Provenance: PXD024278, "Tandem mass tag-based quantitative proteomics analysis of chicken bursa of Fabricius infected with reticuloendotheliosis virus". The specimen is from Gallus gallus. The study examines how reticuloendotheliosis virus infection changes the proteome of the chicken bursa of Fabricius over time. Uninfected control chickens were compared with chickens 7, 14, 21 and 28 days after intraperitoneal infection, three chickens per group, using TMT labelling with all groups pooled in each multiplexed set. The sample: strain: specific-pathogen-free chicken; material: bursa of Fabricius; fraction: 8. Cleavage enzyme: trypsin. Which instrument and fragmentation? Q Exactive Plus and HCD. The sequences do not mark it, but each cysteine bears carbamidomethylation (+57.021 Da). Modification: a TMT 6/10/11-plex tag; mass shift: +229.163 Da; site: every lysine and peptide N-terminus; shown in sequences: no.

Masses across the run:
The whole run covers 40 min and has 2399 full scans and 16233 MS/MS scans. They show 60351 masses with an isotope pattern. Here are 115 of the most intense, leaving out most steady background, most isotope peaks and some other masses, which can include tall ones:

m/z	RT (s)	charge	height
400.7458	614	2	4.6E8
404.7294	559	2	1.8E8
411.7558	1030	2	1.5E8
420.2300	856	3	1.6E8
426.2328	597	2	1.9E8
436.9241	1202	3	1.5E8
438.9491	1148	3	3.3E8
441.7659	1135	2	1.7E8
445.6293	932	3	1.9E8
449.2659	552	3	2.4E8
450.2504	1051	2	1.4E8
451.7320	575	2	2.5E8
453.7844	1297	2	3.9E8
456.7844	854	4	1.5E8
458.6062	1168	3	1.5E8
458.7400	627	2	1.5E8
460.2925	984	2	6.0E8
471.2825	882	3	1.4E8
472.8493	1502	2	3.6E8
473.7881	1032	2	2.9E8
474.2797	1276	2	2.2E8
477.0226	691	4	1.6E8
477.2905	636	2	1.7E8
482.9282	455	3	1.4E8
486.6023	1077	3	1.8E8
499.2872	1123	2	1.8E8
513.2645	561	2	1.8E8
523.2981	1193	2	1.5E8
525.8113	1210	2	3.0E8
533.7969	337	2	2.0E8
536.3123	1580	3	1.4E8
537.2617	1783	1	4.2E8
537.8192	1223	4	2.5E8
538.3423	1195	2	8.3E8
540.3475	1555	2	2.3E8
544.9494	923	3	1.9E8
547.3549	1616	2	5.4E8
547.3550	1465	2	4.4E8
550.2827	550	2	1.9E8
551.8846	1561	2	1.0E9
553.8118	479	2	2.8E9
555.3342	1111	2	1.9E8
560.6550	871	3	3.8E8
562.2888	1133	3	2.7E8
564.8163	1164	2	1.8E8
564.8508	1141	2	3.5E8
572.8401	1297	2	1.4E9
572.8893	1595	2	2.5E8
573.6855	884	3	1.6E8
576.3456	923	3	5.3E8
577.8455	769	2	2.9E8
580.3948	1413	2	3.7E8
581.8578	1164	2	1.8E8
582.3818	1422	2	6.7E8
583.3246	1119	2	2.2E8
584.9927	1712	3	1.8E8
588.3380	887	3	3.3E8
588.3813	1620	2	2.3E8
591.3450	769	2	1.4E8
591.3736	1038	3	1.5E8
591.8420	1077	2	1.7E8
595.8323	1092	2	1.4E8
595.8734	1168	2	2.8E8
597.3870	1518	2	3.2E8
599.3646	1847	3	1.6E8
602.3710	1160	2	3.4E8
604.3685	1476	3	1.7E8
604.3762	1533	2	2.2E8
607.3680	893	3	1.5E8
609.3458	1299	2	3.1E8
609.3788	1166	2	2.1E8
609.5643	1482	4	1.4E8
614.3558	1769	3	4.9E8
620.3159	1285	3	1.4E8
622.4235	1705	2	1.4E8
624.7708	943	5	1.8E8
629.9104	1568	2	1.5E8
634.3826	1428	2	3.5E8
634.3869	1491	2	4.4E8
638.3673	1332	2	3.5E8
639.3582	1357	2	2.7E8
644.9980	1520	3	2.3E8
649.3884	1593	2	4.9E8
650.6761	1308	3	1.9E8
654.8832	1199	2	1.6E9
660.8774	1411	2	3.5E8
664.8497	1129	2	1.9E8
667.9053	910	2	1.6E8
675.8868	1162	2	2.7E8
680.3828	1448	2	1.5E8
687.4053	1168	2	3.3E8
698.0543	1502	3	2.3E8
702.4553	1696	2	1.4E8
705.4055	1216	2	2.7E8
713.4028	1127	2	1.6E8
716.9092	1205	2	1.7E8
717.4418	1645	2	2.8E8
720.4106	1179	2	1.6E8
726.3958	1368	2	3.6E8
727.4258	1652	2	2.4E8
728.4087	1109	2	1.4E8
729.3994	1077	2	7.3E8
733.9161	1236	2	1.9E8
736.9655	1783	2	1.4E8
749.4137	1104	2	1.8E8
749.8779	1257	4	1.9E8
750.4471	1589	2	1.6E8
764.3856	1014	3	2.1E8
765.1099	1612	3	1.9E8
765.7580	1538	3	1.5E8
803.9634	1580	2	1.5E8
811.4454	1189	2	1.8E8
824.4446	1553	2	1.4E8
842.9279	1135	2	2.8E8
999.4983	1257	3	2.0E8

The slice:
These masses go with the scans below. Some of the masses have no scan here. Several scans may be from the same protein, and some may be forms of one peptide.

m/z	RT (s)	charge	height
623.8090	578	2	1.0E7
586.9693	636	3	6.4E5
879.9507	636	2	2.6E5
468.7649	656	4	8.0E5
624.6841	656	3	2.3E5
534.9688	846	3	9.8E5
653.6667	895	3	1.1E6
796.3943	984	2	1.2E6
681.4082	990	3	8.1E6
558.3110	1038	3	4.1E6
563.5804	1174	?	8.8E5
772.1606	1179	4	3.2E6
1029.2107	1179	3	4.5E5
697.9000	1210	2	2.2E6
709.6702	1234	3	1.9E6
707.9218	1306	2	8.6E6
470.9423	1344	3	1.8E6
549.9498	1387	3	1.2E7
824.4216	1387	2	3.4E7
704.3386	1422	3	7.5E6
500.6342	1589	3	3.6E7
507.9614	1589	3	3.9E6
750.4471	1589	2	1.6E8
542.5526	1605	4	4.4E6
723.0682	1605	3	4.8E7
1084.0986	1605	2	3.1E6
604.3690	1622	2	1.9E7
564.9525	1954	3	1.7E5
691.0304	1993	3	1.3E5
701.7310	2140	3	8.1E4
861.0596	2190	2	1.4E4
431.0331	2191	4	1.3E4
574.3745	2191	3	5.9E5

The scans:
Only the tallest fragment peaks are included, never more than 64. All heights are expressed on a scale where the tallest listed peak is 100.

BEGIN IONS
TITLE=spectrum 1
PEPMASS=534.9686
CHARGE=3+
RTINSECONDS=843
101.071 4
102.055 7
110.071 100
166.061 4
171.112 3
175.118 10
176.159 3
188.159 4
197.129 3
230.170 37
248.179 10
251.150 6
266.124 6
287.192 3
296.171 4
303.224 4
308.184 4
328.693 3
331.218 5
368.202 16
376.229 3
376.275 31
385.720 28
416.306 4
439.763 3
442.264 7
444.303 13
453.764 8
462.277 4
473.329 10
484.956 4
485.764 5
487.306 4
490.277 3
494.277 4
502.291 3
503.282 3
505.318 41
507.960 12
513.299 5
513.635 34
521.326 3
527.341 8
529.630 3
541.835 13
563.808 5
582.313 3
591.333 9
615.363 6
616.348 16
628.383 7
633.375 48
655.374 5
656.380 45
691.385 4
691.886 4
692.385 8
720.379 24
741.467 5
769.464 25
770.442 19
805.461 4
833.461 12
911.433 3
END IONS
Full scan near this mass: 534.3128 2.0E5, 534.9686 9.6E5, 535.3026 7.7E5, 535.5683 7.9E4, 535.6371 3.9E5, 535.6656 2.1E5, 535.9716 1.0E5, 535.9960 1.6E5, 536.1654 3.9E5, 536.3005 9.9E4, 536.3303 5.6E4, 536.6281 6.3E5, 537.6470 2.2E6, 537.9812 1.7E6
Rank 1: TLM(ox)EIHQEK, 0.99
Ions assigned:
101.071: Q immonium
102.055: E immonium
110.071: H immonium
230.170: whole tag
251.150: IH internal
266.124: HQ internal
303.224: a1
308.184: y3-H2O^2
331.218: b1
376.275: y1
385.720: y4^2
416.306: a2
442.264: y5^2
444.303: b2
485.764: b6^2
487.306: y2-H2O
505.318: y2
513.635: p-CH4SO^3
527.341: b3-CH4SO
591.333: b3
615.363: y3-H2O
616.348: y3-NH3
633.375: y3
656.380: b4-CH4SO
692.385: a4
720.379: b4
769.464: b5-CH4SO
770.442: y4
833.461: b5

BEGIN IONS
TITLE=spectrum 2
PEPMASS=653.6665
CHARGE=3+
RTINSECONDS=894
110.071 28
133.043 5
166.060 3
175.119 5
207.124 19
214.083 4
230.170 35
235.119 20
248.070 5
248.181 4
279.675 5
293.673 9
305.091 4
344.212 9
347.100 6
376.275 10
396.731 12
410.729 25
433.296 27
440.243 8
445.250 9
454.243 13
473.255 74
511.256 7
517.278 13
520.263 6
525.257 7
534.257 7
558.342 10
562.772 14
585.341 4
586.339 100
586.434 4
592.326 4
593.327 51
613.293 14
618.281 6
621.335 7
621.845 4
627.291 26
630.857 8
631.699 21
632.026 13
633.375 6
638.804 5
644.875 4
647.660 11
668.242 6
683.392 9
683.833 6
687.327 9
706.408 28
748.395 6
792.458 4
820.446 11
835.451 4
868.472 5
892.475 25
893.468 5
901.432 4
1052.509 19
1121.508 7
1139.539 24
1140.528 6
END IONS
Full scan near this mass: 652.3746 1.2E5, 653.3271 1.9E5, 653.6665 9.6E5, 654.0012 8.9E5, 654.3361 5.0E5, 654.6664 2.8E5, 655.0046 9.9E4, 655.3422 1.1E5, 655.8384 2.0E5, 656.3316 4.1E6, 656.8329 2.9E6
Rank 1: NEIPHSCGELCGK, 0.99
Ions assigned:
110.071: H immonium
133.043: C(cam) immonium
207.124: PH-CO internal
230.170: whole tag
235.119: PH internal
248.070: SC internal
305.091: SCG internal
344.212: b1
347.100: CGE internal
376.275: y1
410.729: b5^2
433.296: y2
454.243: b6^2
473.255: b2
525.257: b7-H2O^2
534.257: b7^2
558.342: a3
562.772: b8^2
586.339: b3
593.327: y3
618.281: b9-H2O^2
627.291: b9^2
638.804: y9^2
647.660: p-H2O^3
668.242: PHSCGE internal
683.392: b4
683.833: b10^2
687.327: y10^2
706.408: y4
792.458: a5
820.446: b5
835.451: y5
892.475: y6
1052.509: y7
1139.539: y8

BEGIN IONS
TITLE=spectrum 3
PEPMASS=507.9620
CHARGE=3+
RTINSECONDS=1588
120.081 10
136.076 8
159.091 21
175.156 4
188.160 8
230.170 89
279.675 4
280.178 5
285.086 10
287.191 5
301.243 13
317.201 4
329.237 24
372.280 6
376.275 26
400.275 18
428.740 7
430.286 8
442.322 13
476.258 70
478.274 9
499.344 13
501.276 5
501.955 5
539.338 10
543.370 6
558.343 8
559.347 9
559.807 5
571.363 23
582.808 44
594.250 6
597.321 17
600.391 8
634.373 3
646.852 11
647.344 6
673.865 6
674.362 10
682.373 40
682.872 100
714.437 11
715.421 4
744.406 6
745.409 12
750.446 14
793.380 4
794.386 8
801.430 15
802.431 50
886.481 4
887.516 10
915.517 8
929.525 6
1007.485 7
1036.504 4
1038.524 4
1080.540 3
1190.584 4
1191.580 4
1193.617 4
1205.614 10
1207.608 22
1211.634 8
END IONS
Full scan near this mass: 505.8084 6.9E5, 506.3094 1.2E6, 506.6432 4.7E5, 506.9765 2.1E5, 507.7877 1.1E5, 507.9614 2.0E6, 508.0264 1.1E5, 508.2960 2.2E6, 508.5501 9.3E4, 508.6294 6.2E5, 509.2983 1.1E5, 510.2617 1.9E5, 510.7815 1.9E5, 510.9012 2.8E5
Rank 1: unassigned

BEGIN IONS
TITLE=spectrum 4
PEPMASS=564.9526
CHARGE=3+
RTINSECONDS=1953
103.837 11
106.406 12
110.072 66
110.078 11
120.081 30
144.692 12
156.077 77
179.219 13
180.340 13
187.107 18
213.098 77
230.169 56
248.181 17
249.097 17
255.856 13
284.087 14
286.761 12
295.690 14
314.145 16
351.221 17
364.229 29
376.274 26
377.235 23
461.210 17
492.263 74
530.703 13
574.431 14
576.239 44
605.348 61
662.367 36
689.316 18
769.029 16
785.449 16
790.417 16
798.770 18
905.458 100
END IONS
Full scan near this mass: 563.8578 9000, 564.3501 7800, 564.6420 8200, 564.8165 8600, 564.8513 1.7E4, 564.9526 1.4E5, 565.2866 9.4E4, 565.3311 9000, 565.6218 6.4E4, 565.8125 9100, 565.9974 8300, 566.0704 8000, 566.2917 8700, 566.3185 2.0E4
Rank 1: FDLGQDVIDFTGH, 0.99
Ions assigned:
110.072: H immonium
120.081: F immonium
156.077: y1
213.098: y2
230.169: whole tag
314.145: y3
377.235: b1
461.210: y4
492.263: b2
576.239: y5
605.348: b3
662.367: b4
689.316: y6
790.417: b5
905.458: b6

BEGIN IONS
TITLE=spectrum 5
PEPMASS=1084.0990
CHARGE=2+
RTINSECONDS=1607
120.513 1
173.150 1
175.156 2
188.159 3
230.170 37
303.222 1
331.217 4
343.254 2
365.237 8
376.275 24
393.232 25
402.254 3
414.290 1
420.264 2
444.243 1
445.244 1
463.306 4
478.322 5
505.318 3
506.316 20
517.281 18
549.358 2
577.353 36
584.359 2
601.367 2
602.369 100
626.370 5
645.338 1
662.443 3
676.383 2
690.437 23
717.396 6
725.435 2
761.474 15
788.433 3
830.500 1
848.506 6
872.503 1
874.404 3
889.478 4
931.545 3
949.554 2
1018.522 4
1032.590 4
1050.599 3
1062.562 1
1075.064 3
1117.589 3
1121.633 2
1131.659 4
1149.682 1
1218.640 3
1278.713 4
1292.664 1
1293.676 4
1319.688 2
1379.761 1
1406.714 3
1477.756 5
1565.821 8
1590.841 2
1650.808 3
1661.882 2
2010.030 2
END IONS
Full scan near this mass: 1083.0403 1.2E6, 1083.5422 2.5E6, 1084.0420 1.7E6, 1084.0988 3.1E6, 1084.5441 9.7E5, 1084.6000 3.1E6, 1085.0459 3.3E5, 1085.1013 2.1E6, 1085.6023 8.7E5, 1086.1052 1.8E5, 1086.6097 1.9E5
Rank 1: YIAIASTTVETADPEK, 0.99
Ions assigned:
230.170: whole tag
365.237: a1
376.275: y1
393.232: b1
478.322: a2
505.318: y2
506.316: b2
549.358: a3
577.353: b3
584.359: y3-H2O
602.369: y3
662.443: a4
690.437: b4
717.396: y4
761.474: b5
788.433: y5
830.500: b6-H2O
848.506: b6
889.478: y6
931.545: b7-H2O
949.554: b7
1018.522: y7
1032.590: b8-H2O
1050.599: b8
1117.589: y8
1131.659: b9-H2O
1218.640: y9
1278.713: b10
1319.688: y10
1379.761: b11
1406.714: y11
1477.756: y12
1565.821: b13
1590.841: y13
1661.882: y14

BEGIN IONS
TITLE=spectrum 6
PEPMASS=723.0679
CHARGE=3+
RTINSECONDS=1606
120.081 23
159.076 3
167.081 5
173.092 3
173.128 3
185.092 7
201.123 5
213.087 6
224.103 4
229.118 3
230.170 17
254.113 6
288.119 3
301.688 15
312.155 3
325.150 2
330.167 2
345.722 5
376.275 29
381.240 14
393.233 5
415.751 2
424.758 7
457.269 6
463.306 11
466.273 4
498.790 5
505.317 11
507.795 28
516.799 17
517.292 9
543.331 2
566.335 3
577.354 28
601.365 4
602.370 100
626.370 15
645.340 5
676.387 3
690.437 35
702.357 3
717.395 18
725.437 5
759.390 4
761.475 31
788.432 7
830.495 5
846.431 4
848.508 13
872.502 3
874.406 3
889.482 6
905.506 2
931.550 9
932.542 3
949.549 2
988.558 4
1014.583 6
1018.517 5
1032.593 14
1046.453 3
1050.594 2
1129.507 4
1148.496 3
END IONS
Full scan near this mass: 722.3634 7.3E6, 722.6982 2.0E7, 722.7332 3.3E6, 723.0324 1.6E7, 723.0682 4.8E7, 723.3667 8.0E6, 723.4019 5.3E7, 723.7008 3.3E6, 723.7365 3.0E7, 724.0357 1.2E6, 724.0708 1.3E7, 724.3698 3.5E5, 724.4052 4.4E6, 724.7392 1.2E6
Same neutral mass as scan 5, in a different charge state and at about the same time. Shared peaks include scan 5's b8, y1, y2, y3, y4, y5, y6 and y7.
Rank 1: YIAIASTTVETADPEK, 0.99
Ions assigned:
159.076: AS internal
173.092: TA internal
173.128: TV-CO internal
185.092: DP-CO internal
201.123: TV internal
213.087: DP internal
229.118: VE internal
230.170: whole tag
288.119: TAD internal
301.688: y3^2
312.155: TVE-H2O internal
330.167: TVE internal
376.275: y1
393.233: b1
505.317: y2
577.354: b3
602.370: y3
690.437: b4
717.395: y4
761.475: b5
788.432: y5
830.495: b6-H2O
848.508: b6
889.482: y6
931.550: b7-H2O
949.549: b7
1018.517: y7
1032.593: b8-H2O
1050.594: b8

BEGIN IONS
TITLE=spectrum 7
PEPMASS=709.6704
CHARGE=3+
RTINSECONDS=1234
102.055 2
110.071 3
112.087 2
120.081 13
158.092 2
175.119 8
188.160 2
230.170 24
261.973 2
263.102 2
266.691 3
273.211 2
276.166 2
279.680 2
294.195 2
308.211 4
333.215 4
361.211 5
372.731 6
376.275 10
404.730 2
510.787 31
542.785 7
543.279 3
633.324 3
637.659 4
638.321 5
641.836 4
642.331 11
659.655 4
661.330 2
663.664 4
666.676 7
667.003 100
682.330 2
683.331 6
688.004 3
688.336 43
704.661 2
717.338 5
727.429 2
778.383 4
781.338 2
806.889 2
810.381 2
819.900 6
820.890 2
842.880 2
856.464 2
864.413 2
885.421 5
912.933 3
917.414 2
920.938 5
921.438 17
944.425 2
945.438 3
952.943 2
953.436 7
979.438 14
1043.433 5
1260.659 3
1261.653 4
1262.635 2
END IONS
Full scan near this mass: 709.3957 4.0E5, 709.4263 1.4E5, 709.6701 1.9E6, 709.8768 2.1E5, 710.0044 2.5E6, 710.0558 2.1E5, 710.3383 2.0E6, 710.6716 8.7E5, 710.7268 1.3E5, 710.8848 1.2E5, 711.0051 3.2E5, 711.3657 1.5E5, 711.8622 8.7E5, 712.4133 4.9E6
Rank 1: MM(ox)GSEFDFEEM(ox)KR, 0.85; else M(ox)MGSEFDFEEM(ox)KR, 0.05
The doubt is over which residue is modified.
Ions assigned (best match):
102.055: E immonium
112.087: R-NH3 immonium
120.081: F immonium
158.092: y1-NH3
175.119: y1
230.170: whole tag
266.691: y2^2
333.215: a1
361.211: b1
372.731: y4-CH4SO^2
404.730: y4^2
510.787: y6-CH4SO^2
542.785: y6^2
688.336: p-CH4SO^3
717.338: b5-CH4SO
778.383: y11-CH4SO^2
781.338: b5
810.381: y11^2
864.413: b6-CH4SO
979.438: b7-CH4SO
1043.433: b7

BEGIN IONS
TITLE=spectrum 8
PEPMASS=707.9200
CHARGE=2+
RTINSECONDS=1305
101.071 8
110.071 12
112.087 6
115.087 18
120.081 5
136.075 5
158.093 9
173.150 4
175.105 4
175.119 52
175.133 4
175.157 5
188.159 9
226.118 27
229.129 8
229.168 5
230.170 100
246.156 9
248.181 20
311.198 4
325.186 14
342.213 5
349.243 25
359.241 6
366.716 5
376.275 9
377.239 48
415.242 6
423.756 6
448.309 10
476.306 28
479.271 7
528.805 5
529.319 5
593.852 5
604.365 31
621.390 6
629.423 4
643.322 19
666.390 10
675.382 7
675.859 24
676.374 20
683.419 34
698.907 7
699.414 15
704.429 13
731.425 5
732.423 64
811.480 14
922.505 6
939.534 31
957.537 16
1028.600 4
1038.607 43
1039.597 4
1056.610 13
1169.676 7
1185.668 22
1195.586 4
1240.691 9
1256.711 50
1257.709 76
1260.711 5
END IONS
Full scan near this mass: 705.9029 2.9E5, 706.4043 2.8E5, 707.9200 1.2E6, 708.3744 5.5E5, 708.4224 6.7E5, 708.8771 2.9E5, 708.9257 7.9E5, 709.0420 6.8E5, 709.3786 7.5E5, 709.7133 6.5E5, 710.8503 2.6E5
Rank 1: FVQQPQVLAR, 0.99
Ions assigned:
101.071: Q immonium
112.087: R-NH3 immonium
120.081: F immonium
158.093: y1-NH3
175.119: y1
226.118: QP internal
229.129: y2-NH3
230.170: whole tag
246.156: y2
325.186: PQV internal
342.213: y6^2
349.243: a1
359.241: y3
377.239: b1
448.309: a2
476.306: b2
604.365: b3
666.390: y6-NH3
683.419: y6
699.414: p-NH3^2
704.429: a4
732.423: b4
811.480: y7
922.505: y8-NH3
939.534: y8
957.537: b6
1038.607: y9
1056.610: b7
1169.676: b8

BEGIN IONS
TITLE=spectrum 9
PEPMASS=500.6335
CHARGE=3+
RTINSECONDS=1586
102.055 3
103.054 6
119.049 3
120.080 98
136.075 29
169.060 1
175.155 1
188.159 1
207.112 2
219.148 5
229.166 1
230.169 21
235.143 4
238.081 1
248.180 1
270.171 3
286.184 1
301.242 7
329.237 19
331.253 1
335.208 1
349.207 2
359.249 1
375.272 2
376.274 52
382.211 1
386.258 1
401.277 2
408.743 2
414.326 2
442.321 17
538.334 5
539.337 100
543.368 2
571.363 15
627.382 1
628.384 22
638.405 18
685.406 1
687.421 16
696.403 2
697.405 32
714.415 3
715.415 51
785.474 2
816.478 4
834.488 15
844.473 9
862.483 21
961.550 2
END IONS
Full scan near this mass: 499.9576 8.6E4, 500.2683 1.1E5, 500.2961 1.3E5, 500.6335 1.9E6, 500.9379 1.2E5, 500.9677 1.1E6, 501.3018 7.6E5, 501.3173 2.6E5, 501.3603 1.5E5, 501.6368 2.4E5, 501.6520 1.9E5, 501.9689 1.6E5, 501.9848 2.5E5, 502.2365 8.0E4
Rank 1: VIEGSFVYK, 0.99
Ions assigned:
102.055: E immonium
120.080: F immonium
136.075: Y immonium
230.169: whole tag
270.171: y2^2
301.242: a1
329.237: b1
359.249: y1-NH3
376.274: y1
414.326: a2
442.321: b2
539.337: y2
543.368: a3
571.363: b3
628.384: b4
638.405: y3
687.421: a5
697.405: b5-H2O
715.415: b5
785.474: y4
834.488: a6
844.473: b6-H2O
862.483: b6
961.550: b7

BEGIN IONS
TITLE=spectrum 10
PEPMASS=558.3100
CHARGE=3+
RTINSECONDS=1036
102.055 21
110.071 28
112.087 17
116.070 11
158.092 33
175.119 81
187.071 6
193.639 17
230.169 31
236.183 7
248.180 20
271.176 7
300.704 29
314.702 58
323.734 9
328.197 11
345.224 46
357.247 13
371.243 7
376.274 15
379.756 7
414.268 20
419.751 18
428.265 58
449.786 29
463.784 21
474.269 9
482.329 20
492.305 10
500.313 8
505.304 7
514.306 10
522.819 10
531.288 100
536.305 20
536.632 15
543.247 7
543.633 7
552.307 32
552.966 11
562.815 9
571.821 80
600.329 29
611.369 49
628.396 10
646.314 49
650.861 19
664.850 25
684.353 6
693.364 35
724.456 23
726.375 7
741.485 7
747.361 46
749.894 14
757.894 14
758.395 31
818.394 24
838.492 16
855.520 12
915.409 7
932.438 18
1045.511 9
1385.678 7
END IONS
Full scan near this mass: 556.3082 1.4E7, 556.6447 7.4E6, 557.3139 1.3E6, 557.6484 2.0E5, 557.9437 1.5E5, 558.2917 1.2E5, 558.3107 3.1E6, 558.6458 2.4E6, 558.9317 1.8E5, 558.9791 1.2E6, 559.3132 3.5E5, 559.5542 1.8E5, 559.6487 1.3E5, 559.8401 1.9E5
Rank 1: RIELNATDGEGLR, 0.99
Ions assigned:
102.055: E immonium
112.087: R-NH3 immonium
158.092: y1-NH3
175.119: y1
187.071: GE internal
193.639: b1^2
230.169: whole tag
271.176: y2-NH3
314.702: b3^2
328.197: y3-NH3
345.224: y3
371.243: b4^2
419.751: b5-NH3^2
428.265: b5^2
463.784: b6^2
474.269: y4
482.329: b2-NH3
505.304: b7-H2O^2
514.306: b7^2
531.288: y5
552.307: p-H2O^3
562.815: b8-H2O^2
571.821: b8^2
600.329: b9^2
611.369: b3-NH3
628.396: b3
646.314: y6
664.850: b10^2
684.353: b11-H2O^2
693.364: b11^2
724.456: b4-NH3
741.485: b4
747.361: y7
818.394: y8
838.492: b5-NH3
855.520: b5
915.409: y9-NH3
932.438: y9

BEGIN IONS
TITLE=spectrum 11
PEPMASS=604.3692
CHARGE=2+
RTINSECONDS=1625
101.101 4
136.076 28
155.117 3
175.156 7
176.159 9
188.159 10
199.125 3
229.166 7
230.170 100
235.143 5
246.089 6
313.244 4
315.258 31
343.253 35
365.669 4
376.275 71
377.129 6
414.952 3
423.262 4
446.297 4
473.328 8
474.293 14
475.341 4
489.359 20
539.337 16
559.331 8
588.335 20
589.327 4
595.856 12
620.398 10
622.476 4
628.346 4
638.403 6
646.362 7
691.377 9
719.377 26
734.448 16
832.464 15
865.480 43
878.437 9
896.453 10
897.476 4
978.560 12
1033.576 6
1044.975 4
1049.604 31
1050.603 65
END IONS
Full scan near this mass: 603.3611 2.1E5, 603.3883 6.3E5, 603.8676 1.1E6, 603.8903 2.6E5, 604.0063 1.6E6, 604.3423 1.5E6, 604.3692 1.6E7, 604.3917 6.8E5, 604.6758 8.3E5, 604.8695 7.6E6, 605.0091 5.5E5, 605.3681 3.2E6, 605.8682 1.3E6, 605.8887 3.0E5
Rank 1: unknown

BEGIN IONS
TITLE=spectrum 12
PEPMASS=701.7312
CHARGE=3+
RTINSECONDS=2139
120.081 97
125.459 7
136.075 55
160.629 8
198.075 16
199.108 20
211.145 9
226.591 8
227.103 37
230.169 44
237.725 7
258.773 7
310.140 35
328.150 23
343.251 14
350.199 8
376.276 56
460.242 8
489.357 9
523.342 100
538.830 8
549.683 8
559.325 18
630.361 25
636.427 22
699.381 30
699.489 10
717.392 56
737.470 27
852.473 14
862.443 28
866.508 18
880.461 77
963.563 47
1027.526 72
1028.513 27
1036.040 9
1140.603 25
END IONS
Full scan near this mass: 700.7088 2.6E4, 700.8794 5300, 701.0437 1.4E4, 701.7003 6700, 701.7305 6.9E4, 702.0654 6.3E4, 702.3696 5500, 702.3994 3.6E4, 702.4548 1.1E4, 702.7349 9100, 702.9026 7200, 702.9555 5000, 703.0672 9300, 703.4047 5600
Rank 1: SLEASYFLPETIFK, 0.98
Ions assigned:
120.081: F immonium
136.075: Y immonium
199.108: PE-CO internal
211.145: LP internal
227.103: PE internal
230.169: whole tag
310.140: PET-H2O internal
328.150: PET internal
376.276: y1
523.342: y2
538.830: y7^2
559.325: b3
630.361: b4
636.427: y3
699.381: b5-H2O
717.392: b5
737.470: y4
862.443: b6-H2O
866.508: y5
880.461: b6
963.563: y6
1027.526: b7
1140.603: b8

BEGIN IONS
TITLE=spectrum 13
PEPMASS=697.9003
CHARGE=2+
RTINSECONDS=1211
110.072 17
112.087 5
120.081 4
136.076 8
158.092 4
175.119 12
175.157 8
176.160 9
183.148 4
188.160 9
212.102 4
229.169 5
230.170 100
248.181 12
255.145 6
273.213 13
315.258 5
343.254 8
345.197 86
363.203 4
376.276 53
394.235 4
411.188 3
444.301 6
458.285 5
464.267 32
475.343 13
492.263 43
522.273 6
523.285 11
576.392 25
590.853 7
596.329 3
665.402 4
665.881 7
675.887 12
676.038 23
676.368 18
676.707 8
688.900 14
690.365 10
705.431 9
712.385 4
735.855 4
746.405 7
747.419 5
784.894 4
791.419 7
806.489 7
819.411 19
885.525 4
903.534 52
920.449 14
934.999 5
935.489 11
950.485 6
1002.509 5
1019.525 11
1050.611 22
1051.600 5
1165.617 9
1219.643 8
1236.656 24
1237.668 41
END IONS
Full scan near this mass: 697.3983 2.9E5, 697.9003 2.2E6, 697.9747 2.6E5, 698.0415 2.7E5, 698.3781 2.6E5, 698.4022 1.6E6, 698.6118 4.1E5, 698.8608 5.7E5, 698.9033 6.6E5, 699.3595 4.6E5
Rank 1: DFPTETVK, 0.99
Ions assigned:
120.081: F immonium
230.170: whole tag
345.197: b1
376.276: y1
464.267: a2
475.343: y2
492.263: b2
576.392: y3
688.900: p-H2O^2
690.365: b4
705.431: y4
806.489: y5
819.411: b5
885.525: y6-H2O
903.534: y6
920.449: b6
1019.525: b7
1050.611: y7

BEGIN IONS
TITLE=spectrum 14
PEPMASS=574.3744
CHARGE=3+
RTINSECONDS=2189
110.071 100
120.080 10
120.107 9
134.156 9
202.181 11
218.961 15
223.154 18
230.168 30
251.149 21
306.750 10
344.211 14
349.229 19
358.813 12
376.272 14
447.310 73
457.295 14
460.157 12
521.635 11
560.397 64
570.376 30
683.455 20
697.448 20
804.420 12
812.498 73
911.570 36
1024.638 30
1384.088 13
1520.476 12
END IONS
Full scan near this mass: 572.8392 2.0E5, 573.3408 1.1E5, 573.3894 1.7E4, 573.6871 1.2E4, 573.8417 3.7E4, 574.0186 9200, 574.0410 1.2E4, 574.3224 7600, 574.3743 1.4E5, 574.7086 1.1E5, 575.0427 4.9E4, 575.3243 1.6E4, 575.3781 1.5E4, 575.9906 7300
Rank 1: NLLLEVLHLAK, 0.99
Ions assigned:
110.071: H immonium
223.154: LH-CO internal
230.168: whole tag
251.149: LH internal
344.211: b1
349.229: y4^2
376.272: y1
447.310: y2
457.295: b2
560.397: y3
570.376: b3
683.455: b4
697.448: y4
812.498: b5
911.570: b6
1024.638: b7

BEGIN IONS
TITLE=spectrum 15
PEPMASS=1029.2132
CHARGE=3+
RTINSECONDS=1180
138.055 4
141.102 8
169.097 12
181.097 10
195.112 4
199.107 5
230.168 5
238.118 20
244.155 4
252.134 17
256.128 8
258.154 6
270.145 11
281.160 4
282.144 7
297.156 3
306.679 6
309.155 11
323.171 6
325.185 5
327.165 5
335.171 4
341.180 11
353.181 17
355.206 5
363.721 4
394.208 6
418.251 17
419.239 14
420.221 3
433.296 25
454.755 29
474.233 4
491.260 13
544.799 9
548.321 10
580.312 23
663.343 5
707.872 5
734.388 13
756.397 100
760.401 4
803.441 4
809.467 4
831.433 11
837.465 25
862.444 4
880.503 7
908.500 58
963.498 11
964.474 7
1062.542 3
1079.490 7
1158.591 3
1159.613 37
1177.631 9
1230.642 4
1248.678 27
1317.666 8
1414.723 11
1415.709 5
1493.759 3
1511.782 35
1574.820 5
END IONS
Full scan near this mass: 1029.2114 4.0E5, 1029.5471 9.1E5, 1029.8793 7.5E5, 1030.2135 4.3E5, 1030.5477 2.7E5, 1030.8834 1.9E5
Rank 1: STPPPQAPTAAPASAPPSAPVTQADDGK, 0.99
Ions assigned:
141.102: AP-CO internal
169.097: AP internal
181.097: TP-H2O internal
195.112: PP internal
199.107: TP internal
230.168: whole tag
238.118: PAS-H2O internal
252.134: APT-H2O internal
256.128: PAS internal
270.145: APT internal
282.144: PPS internal
297.156: PQA internal
323.171: y4-H2O^2
327.165: APAS internal
341.180: APTA internal
353.181: SAPP internal
394.208: PPQA internal
418.251: b2
420.221: PPPQ internal
433.296: y2
491.260: PPPQA internal
548.321: y3
580.312: y9^2
663.343: y4
707.872: y12^2
734.388: y5
756.397: y13^2
809.467: a6
837.465: b6
862.444: y6
880.503: a7
908.500: b7
963.498: y7
1062.542: y8
1159.613: y9
1177.631: b10
1230.642: y10
1248.678: b11
1317.666: y11
1414.723: y12
1493.759: y13-H2O
1511.782: y13
1574.820: b15

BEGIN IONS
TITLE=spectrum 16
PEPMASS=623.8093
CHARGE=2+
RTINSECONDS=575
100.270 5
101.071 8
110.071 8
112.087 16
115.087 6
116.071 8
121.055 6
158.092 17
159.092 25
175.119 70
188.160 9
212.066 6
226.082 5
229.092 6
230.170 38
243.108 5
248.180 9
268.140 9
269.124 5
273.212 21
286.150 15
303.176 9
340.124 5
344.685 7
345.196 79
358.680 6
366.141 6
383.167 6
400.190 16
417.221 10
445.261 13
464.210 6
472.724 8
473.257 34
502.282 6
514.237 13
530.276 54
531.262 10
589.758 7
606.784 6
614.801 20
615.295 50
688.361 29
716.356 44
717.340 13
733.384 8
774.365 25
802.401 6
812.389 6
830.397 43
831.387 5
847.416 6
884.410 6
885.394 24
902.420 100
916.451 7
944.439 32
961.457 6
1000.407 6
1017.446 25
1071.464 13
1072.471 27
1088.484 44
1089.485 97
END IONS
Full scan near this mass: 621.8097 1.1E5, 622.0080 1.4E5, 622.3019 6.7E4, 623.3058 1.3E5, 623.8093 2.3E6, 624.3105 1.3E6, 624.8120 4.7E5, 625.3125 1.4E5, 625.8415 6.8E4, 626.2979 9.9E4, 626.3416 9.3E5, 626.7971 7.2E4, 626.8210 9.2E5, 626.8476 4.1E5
Rank 1: DQGWNNQR, 0.99
Ions assigned:
101.071: Q immonium
112.087: R-NH3 immonium
158.092: y1-NH3
159.092: W immonium
175.119: y1
229.092: NN internal
230.170: whole tag
243.108: NQ internal
286.150: y2-NH3
303.176: y2
345.196: b1
400.190: y3-NH3
417.221: y3
445.261: a2
473.257: b2
502.282: a3
514.237: y4-NH3
530.276: b3
531.262: y4
614.801: p-H2O^2
615.295: p-NH3^2
688.361: a4
716.356: b4
717.340: y5
774.365: y6
802.401: a5
812.389: b5-H2O
830.397: b5
885.394: y7-NH3
902.420: y7
916.451: a6
944.439: b6

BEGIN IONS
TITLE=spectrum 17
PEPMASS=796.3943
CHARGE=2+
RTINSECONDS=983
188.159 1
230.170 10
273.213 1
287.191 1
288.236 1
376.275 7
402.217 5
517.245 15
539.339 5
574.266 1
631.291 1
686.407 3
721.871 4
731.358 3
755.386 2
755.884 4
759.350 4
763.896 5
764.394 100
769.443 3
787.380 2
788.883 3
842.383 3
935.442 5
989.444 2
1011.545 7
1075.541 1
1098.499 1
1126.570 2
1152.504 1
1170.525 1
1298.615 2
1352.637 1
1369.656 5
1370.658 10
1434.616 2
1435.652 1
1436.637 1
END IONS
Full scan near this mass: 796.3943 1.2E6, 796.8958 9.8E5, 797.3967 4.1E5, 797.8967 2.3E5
Rank 1: GDDGGQM(ox)FYK, 0.99
Ions assigned:
230.170: whole tag
287.191: b1
376.275: y1
402.217: b2
517.245: b3
539.339: y2
574.266: b4
631.291: b5
686.407: y3
759.350: b6
764.394: p-CH4SO^2
769.443: y4-CH4SO
842.383: b7-CH4SO
1011.545: y7-CH4SO
1075.541: y7
1126.570: y8-CH4SO

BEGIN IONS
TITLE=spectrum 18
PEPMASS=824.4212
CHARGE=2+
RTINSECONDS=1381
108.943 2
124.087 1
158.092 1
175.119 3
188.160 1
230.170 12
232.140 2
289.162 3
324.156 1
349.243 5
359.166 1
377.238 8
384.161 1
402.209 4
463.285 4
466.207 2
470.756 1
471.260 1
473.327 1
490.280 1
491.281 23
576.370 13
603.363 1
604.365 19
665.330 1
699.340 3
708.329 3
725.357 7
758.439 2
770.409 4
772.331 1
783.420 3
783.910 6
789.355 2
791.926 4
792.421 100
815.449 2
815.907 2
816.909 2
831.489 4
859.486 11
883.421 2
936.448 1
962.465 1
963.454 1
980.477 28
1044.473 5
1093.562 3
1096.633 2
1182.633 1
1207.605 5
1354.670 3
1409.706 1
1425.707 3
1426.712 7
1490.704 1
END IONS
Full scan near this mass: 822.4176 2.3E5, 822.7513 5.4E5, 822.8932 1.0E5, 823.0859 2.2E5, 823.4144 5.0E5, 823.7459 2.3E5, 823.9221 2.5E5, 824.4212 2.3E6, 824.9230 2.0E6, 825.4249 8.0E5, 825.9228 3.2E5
Rank 1: FNLPGTPPESM(ox)GR, 0.99
Ions assigned:
158.092: y1-NH3
175.119: y1
230.170: whole tag
232.140: y2
324.156: PPE internal
349.243: a1
377.238: b1
402.209: y4-CH4SO
463.285: a2
466.207: y4
491.281: b2
576.370: a3
604.365: b3
725.357: y7-CH4SO
758.439: b5
772.331: y7-NH3
789.355: y7
792.421: p-CH4SO^2
815.907: p-NH3^2
831.489: a6
859.486: b6
883.421: y9-CH4SO
980.477: y10-CH4SO
1044.473: y10
1093.562: y11-CH4SO
1182.633: b9
1207.605: y12-CH4SO

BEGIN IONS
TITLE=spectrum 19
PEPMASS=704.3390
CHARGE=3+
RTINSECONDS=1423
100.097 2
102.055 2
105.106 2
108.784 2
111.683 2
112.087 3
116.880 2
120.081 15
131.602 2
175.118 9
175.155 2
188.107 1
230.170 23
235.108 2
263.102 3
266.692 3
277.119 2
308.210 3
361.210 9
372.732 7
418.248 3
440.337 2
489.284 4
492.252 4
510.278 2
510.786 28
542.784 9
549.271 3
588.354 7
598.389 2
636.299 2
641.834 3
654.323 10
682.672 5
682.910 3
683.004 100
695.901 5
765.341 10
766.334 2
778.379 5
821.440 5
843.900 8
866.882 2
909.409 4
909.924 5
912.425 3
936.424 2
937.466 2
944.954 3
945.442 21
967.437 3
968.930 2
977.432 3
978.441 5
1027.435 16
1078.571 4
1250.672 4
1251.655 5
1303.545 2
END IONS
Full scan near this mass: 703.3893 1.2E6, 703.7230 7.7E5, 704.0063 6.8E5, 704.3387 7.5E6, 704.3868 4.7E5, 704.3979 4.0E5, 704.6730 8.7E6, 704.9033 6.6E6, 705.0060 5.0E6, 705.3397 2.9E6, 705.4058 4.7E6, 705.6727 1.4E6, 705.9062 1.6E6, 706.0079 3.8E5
Relative to scan 7, this peptide measures about 15.99 Da lighter. Shared peaks include scan 7's b1, y1, y2^2 and y6^2. Shifted by that mass: scan 7's b5 to 765.341, b7 to 1027.435.
Rank 1: MMGSEFDFEEM(ox)KR, 0.99
Ions assigned:
102.055: E immonium
112.087: R-NH3 immonium
120.081: F immonium
175.118: y1
230.170: whole tag
266.692: y2^2
361.210: b1
492.252: b2
510.786: y6-CH4SO^2
542.784: y6^2
549.271: b3
636.299: b4
683.004: p-CH4SO^3
765.341: b5
866.882: y12-H2O^2
912.425: b6
968.930: b12^2
1027.435: b7
1303.545: b9

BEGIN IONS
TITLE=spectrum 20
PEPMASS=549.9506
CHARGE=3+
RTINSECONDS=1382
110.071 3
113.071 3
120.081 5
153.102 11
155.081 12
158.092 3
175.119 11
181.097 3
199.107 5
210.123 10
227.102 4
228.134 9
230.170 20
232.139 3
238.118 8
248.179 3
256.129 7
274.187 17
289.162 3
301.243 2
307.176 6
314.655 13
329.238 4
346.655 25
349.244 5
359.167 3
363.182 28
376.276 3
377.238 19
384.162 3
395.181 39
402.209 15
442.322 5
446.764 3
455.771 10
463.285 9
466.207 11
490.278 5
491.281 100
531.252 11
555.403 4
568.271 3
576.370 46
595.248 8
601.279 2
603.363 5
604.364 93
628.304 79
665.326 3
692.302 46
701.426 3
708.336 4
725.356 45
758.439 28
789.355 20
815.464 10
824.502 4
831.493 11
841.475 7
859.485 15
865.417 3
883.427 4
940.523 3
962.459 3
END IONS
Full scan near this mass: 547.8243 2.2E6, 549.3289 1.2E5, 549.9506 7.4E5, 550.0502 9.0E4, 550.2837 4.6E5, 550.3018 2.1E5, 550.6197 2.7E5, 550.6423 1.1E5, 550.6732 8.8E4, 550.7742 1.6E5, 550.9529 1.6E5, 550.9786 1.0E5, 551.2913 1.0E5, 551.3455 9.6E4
Same neutral mass as scan 18, at another charge and at about the same time. The peaks in common include scan 18's b2, b3, b5, b6, y1, y2, y4 and y7.
Rank 1: FNLPGTPPESM(ox)GR, 0.99
Ions assigned:
120.081: F immonium
155.081: PG internal
158.092: y1-NH3
175.119: y1
181.097: TP-H2O internal
199.107: TP internal
227.102: PE internal
228.134: NL internal
230.170: whole tag
232.139: y2
238.118: PGT-H2O internal
256.129: PGT internal
314.655: y6-CH4SO^2
346.655: y6^2
349.244: a1
363.182: y7-CH4SO^2
377.238: b1
395.181: y7^2
402.209: y4-CH4SO
463.285: a2
466.207: y4
491.281: b2
531.252: y5-CH4SO
576.370: a3
595.248: y5
604.364: b3
628.304: y6-CH4SO
692.302: y6
725.356: y7-CH4SO
758.439: b5
789.355: y7
831.493: a6
841.475: b6-H2O
859.485: b6
883.427: y9-CH4SO

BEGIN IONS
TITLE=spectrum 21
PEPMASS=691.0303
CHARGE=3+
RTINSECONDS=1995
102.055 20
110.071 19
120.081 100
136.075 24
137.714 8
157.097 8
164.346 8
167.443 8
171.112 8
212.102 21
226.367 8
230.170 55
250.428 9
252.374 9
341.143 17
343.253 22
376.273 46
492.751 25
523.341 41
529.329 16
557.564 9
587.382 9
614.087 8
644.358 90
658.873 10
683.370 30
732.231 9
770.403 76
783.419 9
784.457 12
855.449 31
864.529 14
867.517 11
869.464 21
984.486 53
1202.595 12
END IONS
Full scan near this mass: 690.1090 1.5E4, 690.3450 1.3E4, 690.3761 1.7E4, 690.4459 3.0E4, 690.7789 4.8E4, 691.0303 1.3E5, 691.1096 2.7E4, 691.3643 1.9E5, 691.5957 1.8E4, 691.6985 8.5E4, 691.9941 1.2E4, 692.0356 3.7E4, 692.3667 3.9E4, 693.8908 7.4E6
Rank 1: LWDPNEFAVSCFK, 0.99
Ions assigned:
102.055: E immonium
120.081: F immonium
171.112: AV internal
212.102: PN internal
230.170: whole tag
341.143: PNE internal
343.253: b1
376.273: y1
523.341: y2
529.329: b2
644.358: b3
683.370: y3
770.403: y4
855.449: b5
869.464: y5
984.486: b6
1202.595: b8

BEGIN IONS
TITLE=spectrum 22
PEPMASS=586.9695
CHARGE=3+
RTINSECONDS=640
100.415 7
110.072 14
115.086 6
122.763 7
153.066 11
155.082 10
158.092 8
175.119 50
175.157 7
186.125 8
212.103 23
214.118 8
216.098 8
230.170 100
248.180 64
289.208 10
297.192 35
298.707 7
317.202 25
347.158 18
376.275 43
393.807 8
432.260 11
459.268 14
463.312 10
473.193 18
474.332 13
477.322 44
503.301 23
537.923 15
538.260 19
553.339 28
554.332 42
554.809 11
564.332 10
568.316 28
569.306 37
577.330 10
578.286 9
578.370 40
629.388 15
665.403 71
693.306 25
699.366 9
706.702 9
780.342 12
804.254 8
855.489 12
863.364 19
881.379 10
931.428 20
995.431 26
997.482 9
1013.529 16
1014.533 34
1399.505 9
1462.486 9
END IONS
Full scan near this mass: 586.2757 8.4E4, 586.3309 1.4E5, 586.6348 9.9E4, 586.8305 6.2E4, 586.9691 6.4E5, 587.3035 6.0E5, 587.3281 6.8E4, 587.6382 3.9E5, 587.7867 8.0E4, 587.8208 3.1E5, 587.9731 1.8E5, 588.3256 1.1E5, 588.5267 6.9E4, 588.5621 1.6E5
Rank 1: M(ox)SNDSTNVSTTK, 0.99
Ions assigned:
230.170: whole tag
376.275: y1
477.322: y2
578.286: b3
578.370: y3
665.403: y4
693.306: b4
780.342: b5
863.364: b6-H2O
881.379: b6
931.428: b7-CH4SO
995.431: b7

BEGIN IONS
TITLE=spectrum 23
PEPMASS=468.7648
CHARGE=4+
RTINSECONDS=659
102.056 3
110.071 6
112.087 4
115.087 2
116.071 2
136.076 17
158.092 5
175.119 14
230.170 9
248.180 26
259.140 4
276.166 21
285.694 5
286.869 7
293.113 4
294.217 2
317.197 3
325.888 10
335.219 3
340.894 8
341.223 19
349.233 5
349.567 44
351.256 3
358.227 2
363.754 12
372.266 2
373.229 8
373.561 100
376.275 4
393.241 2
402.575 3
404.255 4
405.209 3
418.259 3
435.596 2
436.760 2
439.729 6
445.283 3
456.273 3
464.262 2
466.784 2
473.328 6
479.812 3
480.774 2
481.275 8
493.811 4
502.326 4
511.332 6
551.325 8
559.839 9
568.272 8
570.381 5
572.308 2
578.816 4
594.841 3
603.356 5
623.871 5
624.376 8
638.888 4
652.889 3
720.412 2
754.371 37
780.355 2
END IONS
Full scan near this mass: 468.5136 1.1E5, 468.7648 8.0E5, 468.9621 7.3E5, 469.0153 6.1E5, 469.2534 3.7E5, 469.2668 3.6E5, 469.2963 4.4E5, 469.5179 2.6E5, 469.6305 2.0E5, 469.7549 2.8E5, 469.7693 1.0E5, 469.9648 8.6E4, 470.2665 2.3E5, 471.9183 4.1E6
Rank 1: KRPYN(deam)SVYETR, 0.99
Ions assigned:
102.056: E immonium
112.087: R-NH3 immonium
136.076: Y immonium
158.092: y1-NH3
175.119: y1
230.170: whole tag
259.140: y2-NH3
276.166: y2
293.113: YE internal
294.217: b1^2
335.219: b4^3
363.754: b2-NH3^2
372.266: b2^2
373.561: b5^3
402.575: b6^3
405.209: y3
435.596: b7^3
464.262: p-H2O^4
493.811: b4-NH3^2
502.326: b4^2
551.325: b5-NH3^2
559.839: b5^2
568.272: y4
594.841: b6-NH3^2
603.356: b6^2
652.889: b7^2
754.371: y6

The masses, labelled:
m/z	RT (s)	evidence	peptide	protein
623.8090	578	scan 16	DQGWNNQR	CHERP
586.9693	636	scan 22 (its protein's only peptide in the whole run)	M(ox)SNDSTNVSTTK	RBM47 (rests on one peptide)
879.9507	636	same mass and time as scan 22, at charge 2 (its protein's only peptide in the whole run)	M(ox)SNDSTNVSTTK	RBM47 (rests on one peptide)
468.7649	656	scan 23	KRPYN(deam)SVYETR	SLU7
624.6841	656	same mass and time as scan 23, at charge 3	KRPYN(deam)SVYETR	SLU7
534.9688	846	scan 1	TLM(ox)EIHQEK	SLU7
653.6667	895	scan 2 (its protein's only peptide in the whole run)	NEIPHSCGELCGK	NFX1 (rests on one peptide)
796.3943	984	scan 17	GDDGGQM(ox)FYK	ERO1A
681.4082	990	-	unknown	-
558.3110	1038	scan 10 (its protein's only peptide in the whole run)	RIELNATDGEGLR	GOLGA2 (rests on one peptide)
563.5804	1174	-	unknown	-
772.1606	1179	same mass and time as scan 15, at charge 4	STPPPQAPTAAPASAPPSAPVTQADDGK	CHERP
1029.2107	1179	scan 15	STPPPQAPTAAPASAPPSAPVTQADDGK	CHERP
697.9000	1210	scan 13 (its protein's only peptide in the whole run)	DFPTETVK	IFRD1 (rests on one peptide)
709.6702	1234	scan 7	MM(ox)GSEFDFEEM(ox)KR (site uncertain)	GDI1
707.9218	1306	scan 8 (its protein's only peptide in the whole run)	FVQQPQVLAR	SYNGR2 (rests on one peptide)
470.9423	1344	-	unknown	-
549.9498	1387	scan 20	FNLPGTPPESM(ox)GR	GDI1
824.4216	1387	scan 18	FNLPGTPPESM(ox)GR	GDI1
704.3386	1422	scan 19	MMGSEFDFEEM(ox)KR	GDI1
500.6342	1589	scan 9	VIEGSFVYK	GDI1
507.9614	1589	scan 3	unknown	-
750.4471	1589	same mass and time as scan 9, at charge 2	VIEGSFVYK	GDI1
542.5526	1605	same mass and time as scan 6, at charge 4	YIAIASTTVETADPEK	GDI1
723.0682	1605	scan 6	YIAIASTTVETADPEK	GDI1
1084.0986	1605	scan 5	YIAIASTTVETADPEK	GDI1
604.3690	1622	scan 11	unknown	-
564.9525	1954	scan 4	FDLGQDVIDFTGH	GDI1
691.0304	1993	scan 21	LWDPNEFAVSCFK	EFR3A
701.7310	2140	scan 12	SLEASYFLPETIFK	EFR3A
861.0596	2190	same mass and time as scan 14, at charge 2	NLLLEVLHLAK	ERO1A
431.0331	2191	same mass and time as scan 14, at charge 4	NLLLEVLHLAK	ERO1A
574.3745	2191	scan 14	NLLLEVLHLAK	ERO1A

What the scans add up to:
- Scans 1 and 23: 2 peptides of Pre-mRNA-splicing factor SLU7 (SLU7, Q5ZIG2). These scans cover residues 467-475 and 527-537 of its 564 residues.
- Scans 4, 5, 6, 7, 9, 18, 19 and 20: 5 peptides of Rab GDP dissociation inhibitor (GDI1, A0A8V0XWE1). These scans cover residues 56-68, 104-112, 175-187, 390-405 and 465-477 of its 489 residues.
- Scans 12 and 21: 2 peptides of Protein EFR3 homolog A (EFR3A, A0A8V0Y435). These scans cover residues 292-304 and 654-667 of its 845 residues.
- Scans 14 and 17: 2 peptides of ERO1-like protein alpha (ERO1A, A0A8V0YY13). These scans cover residues 253-262 and 369-379 of its 495 residues.
- Scans 15 and 16: 2 peptides of Calcium homeostasis endoplasmic reticulum protein (CHERP, A0A8V1AEL1). These scans cover residues 346-373 and 450-457 of its 909 residues.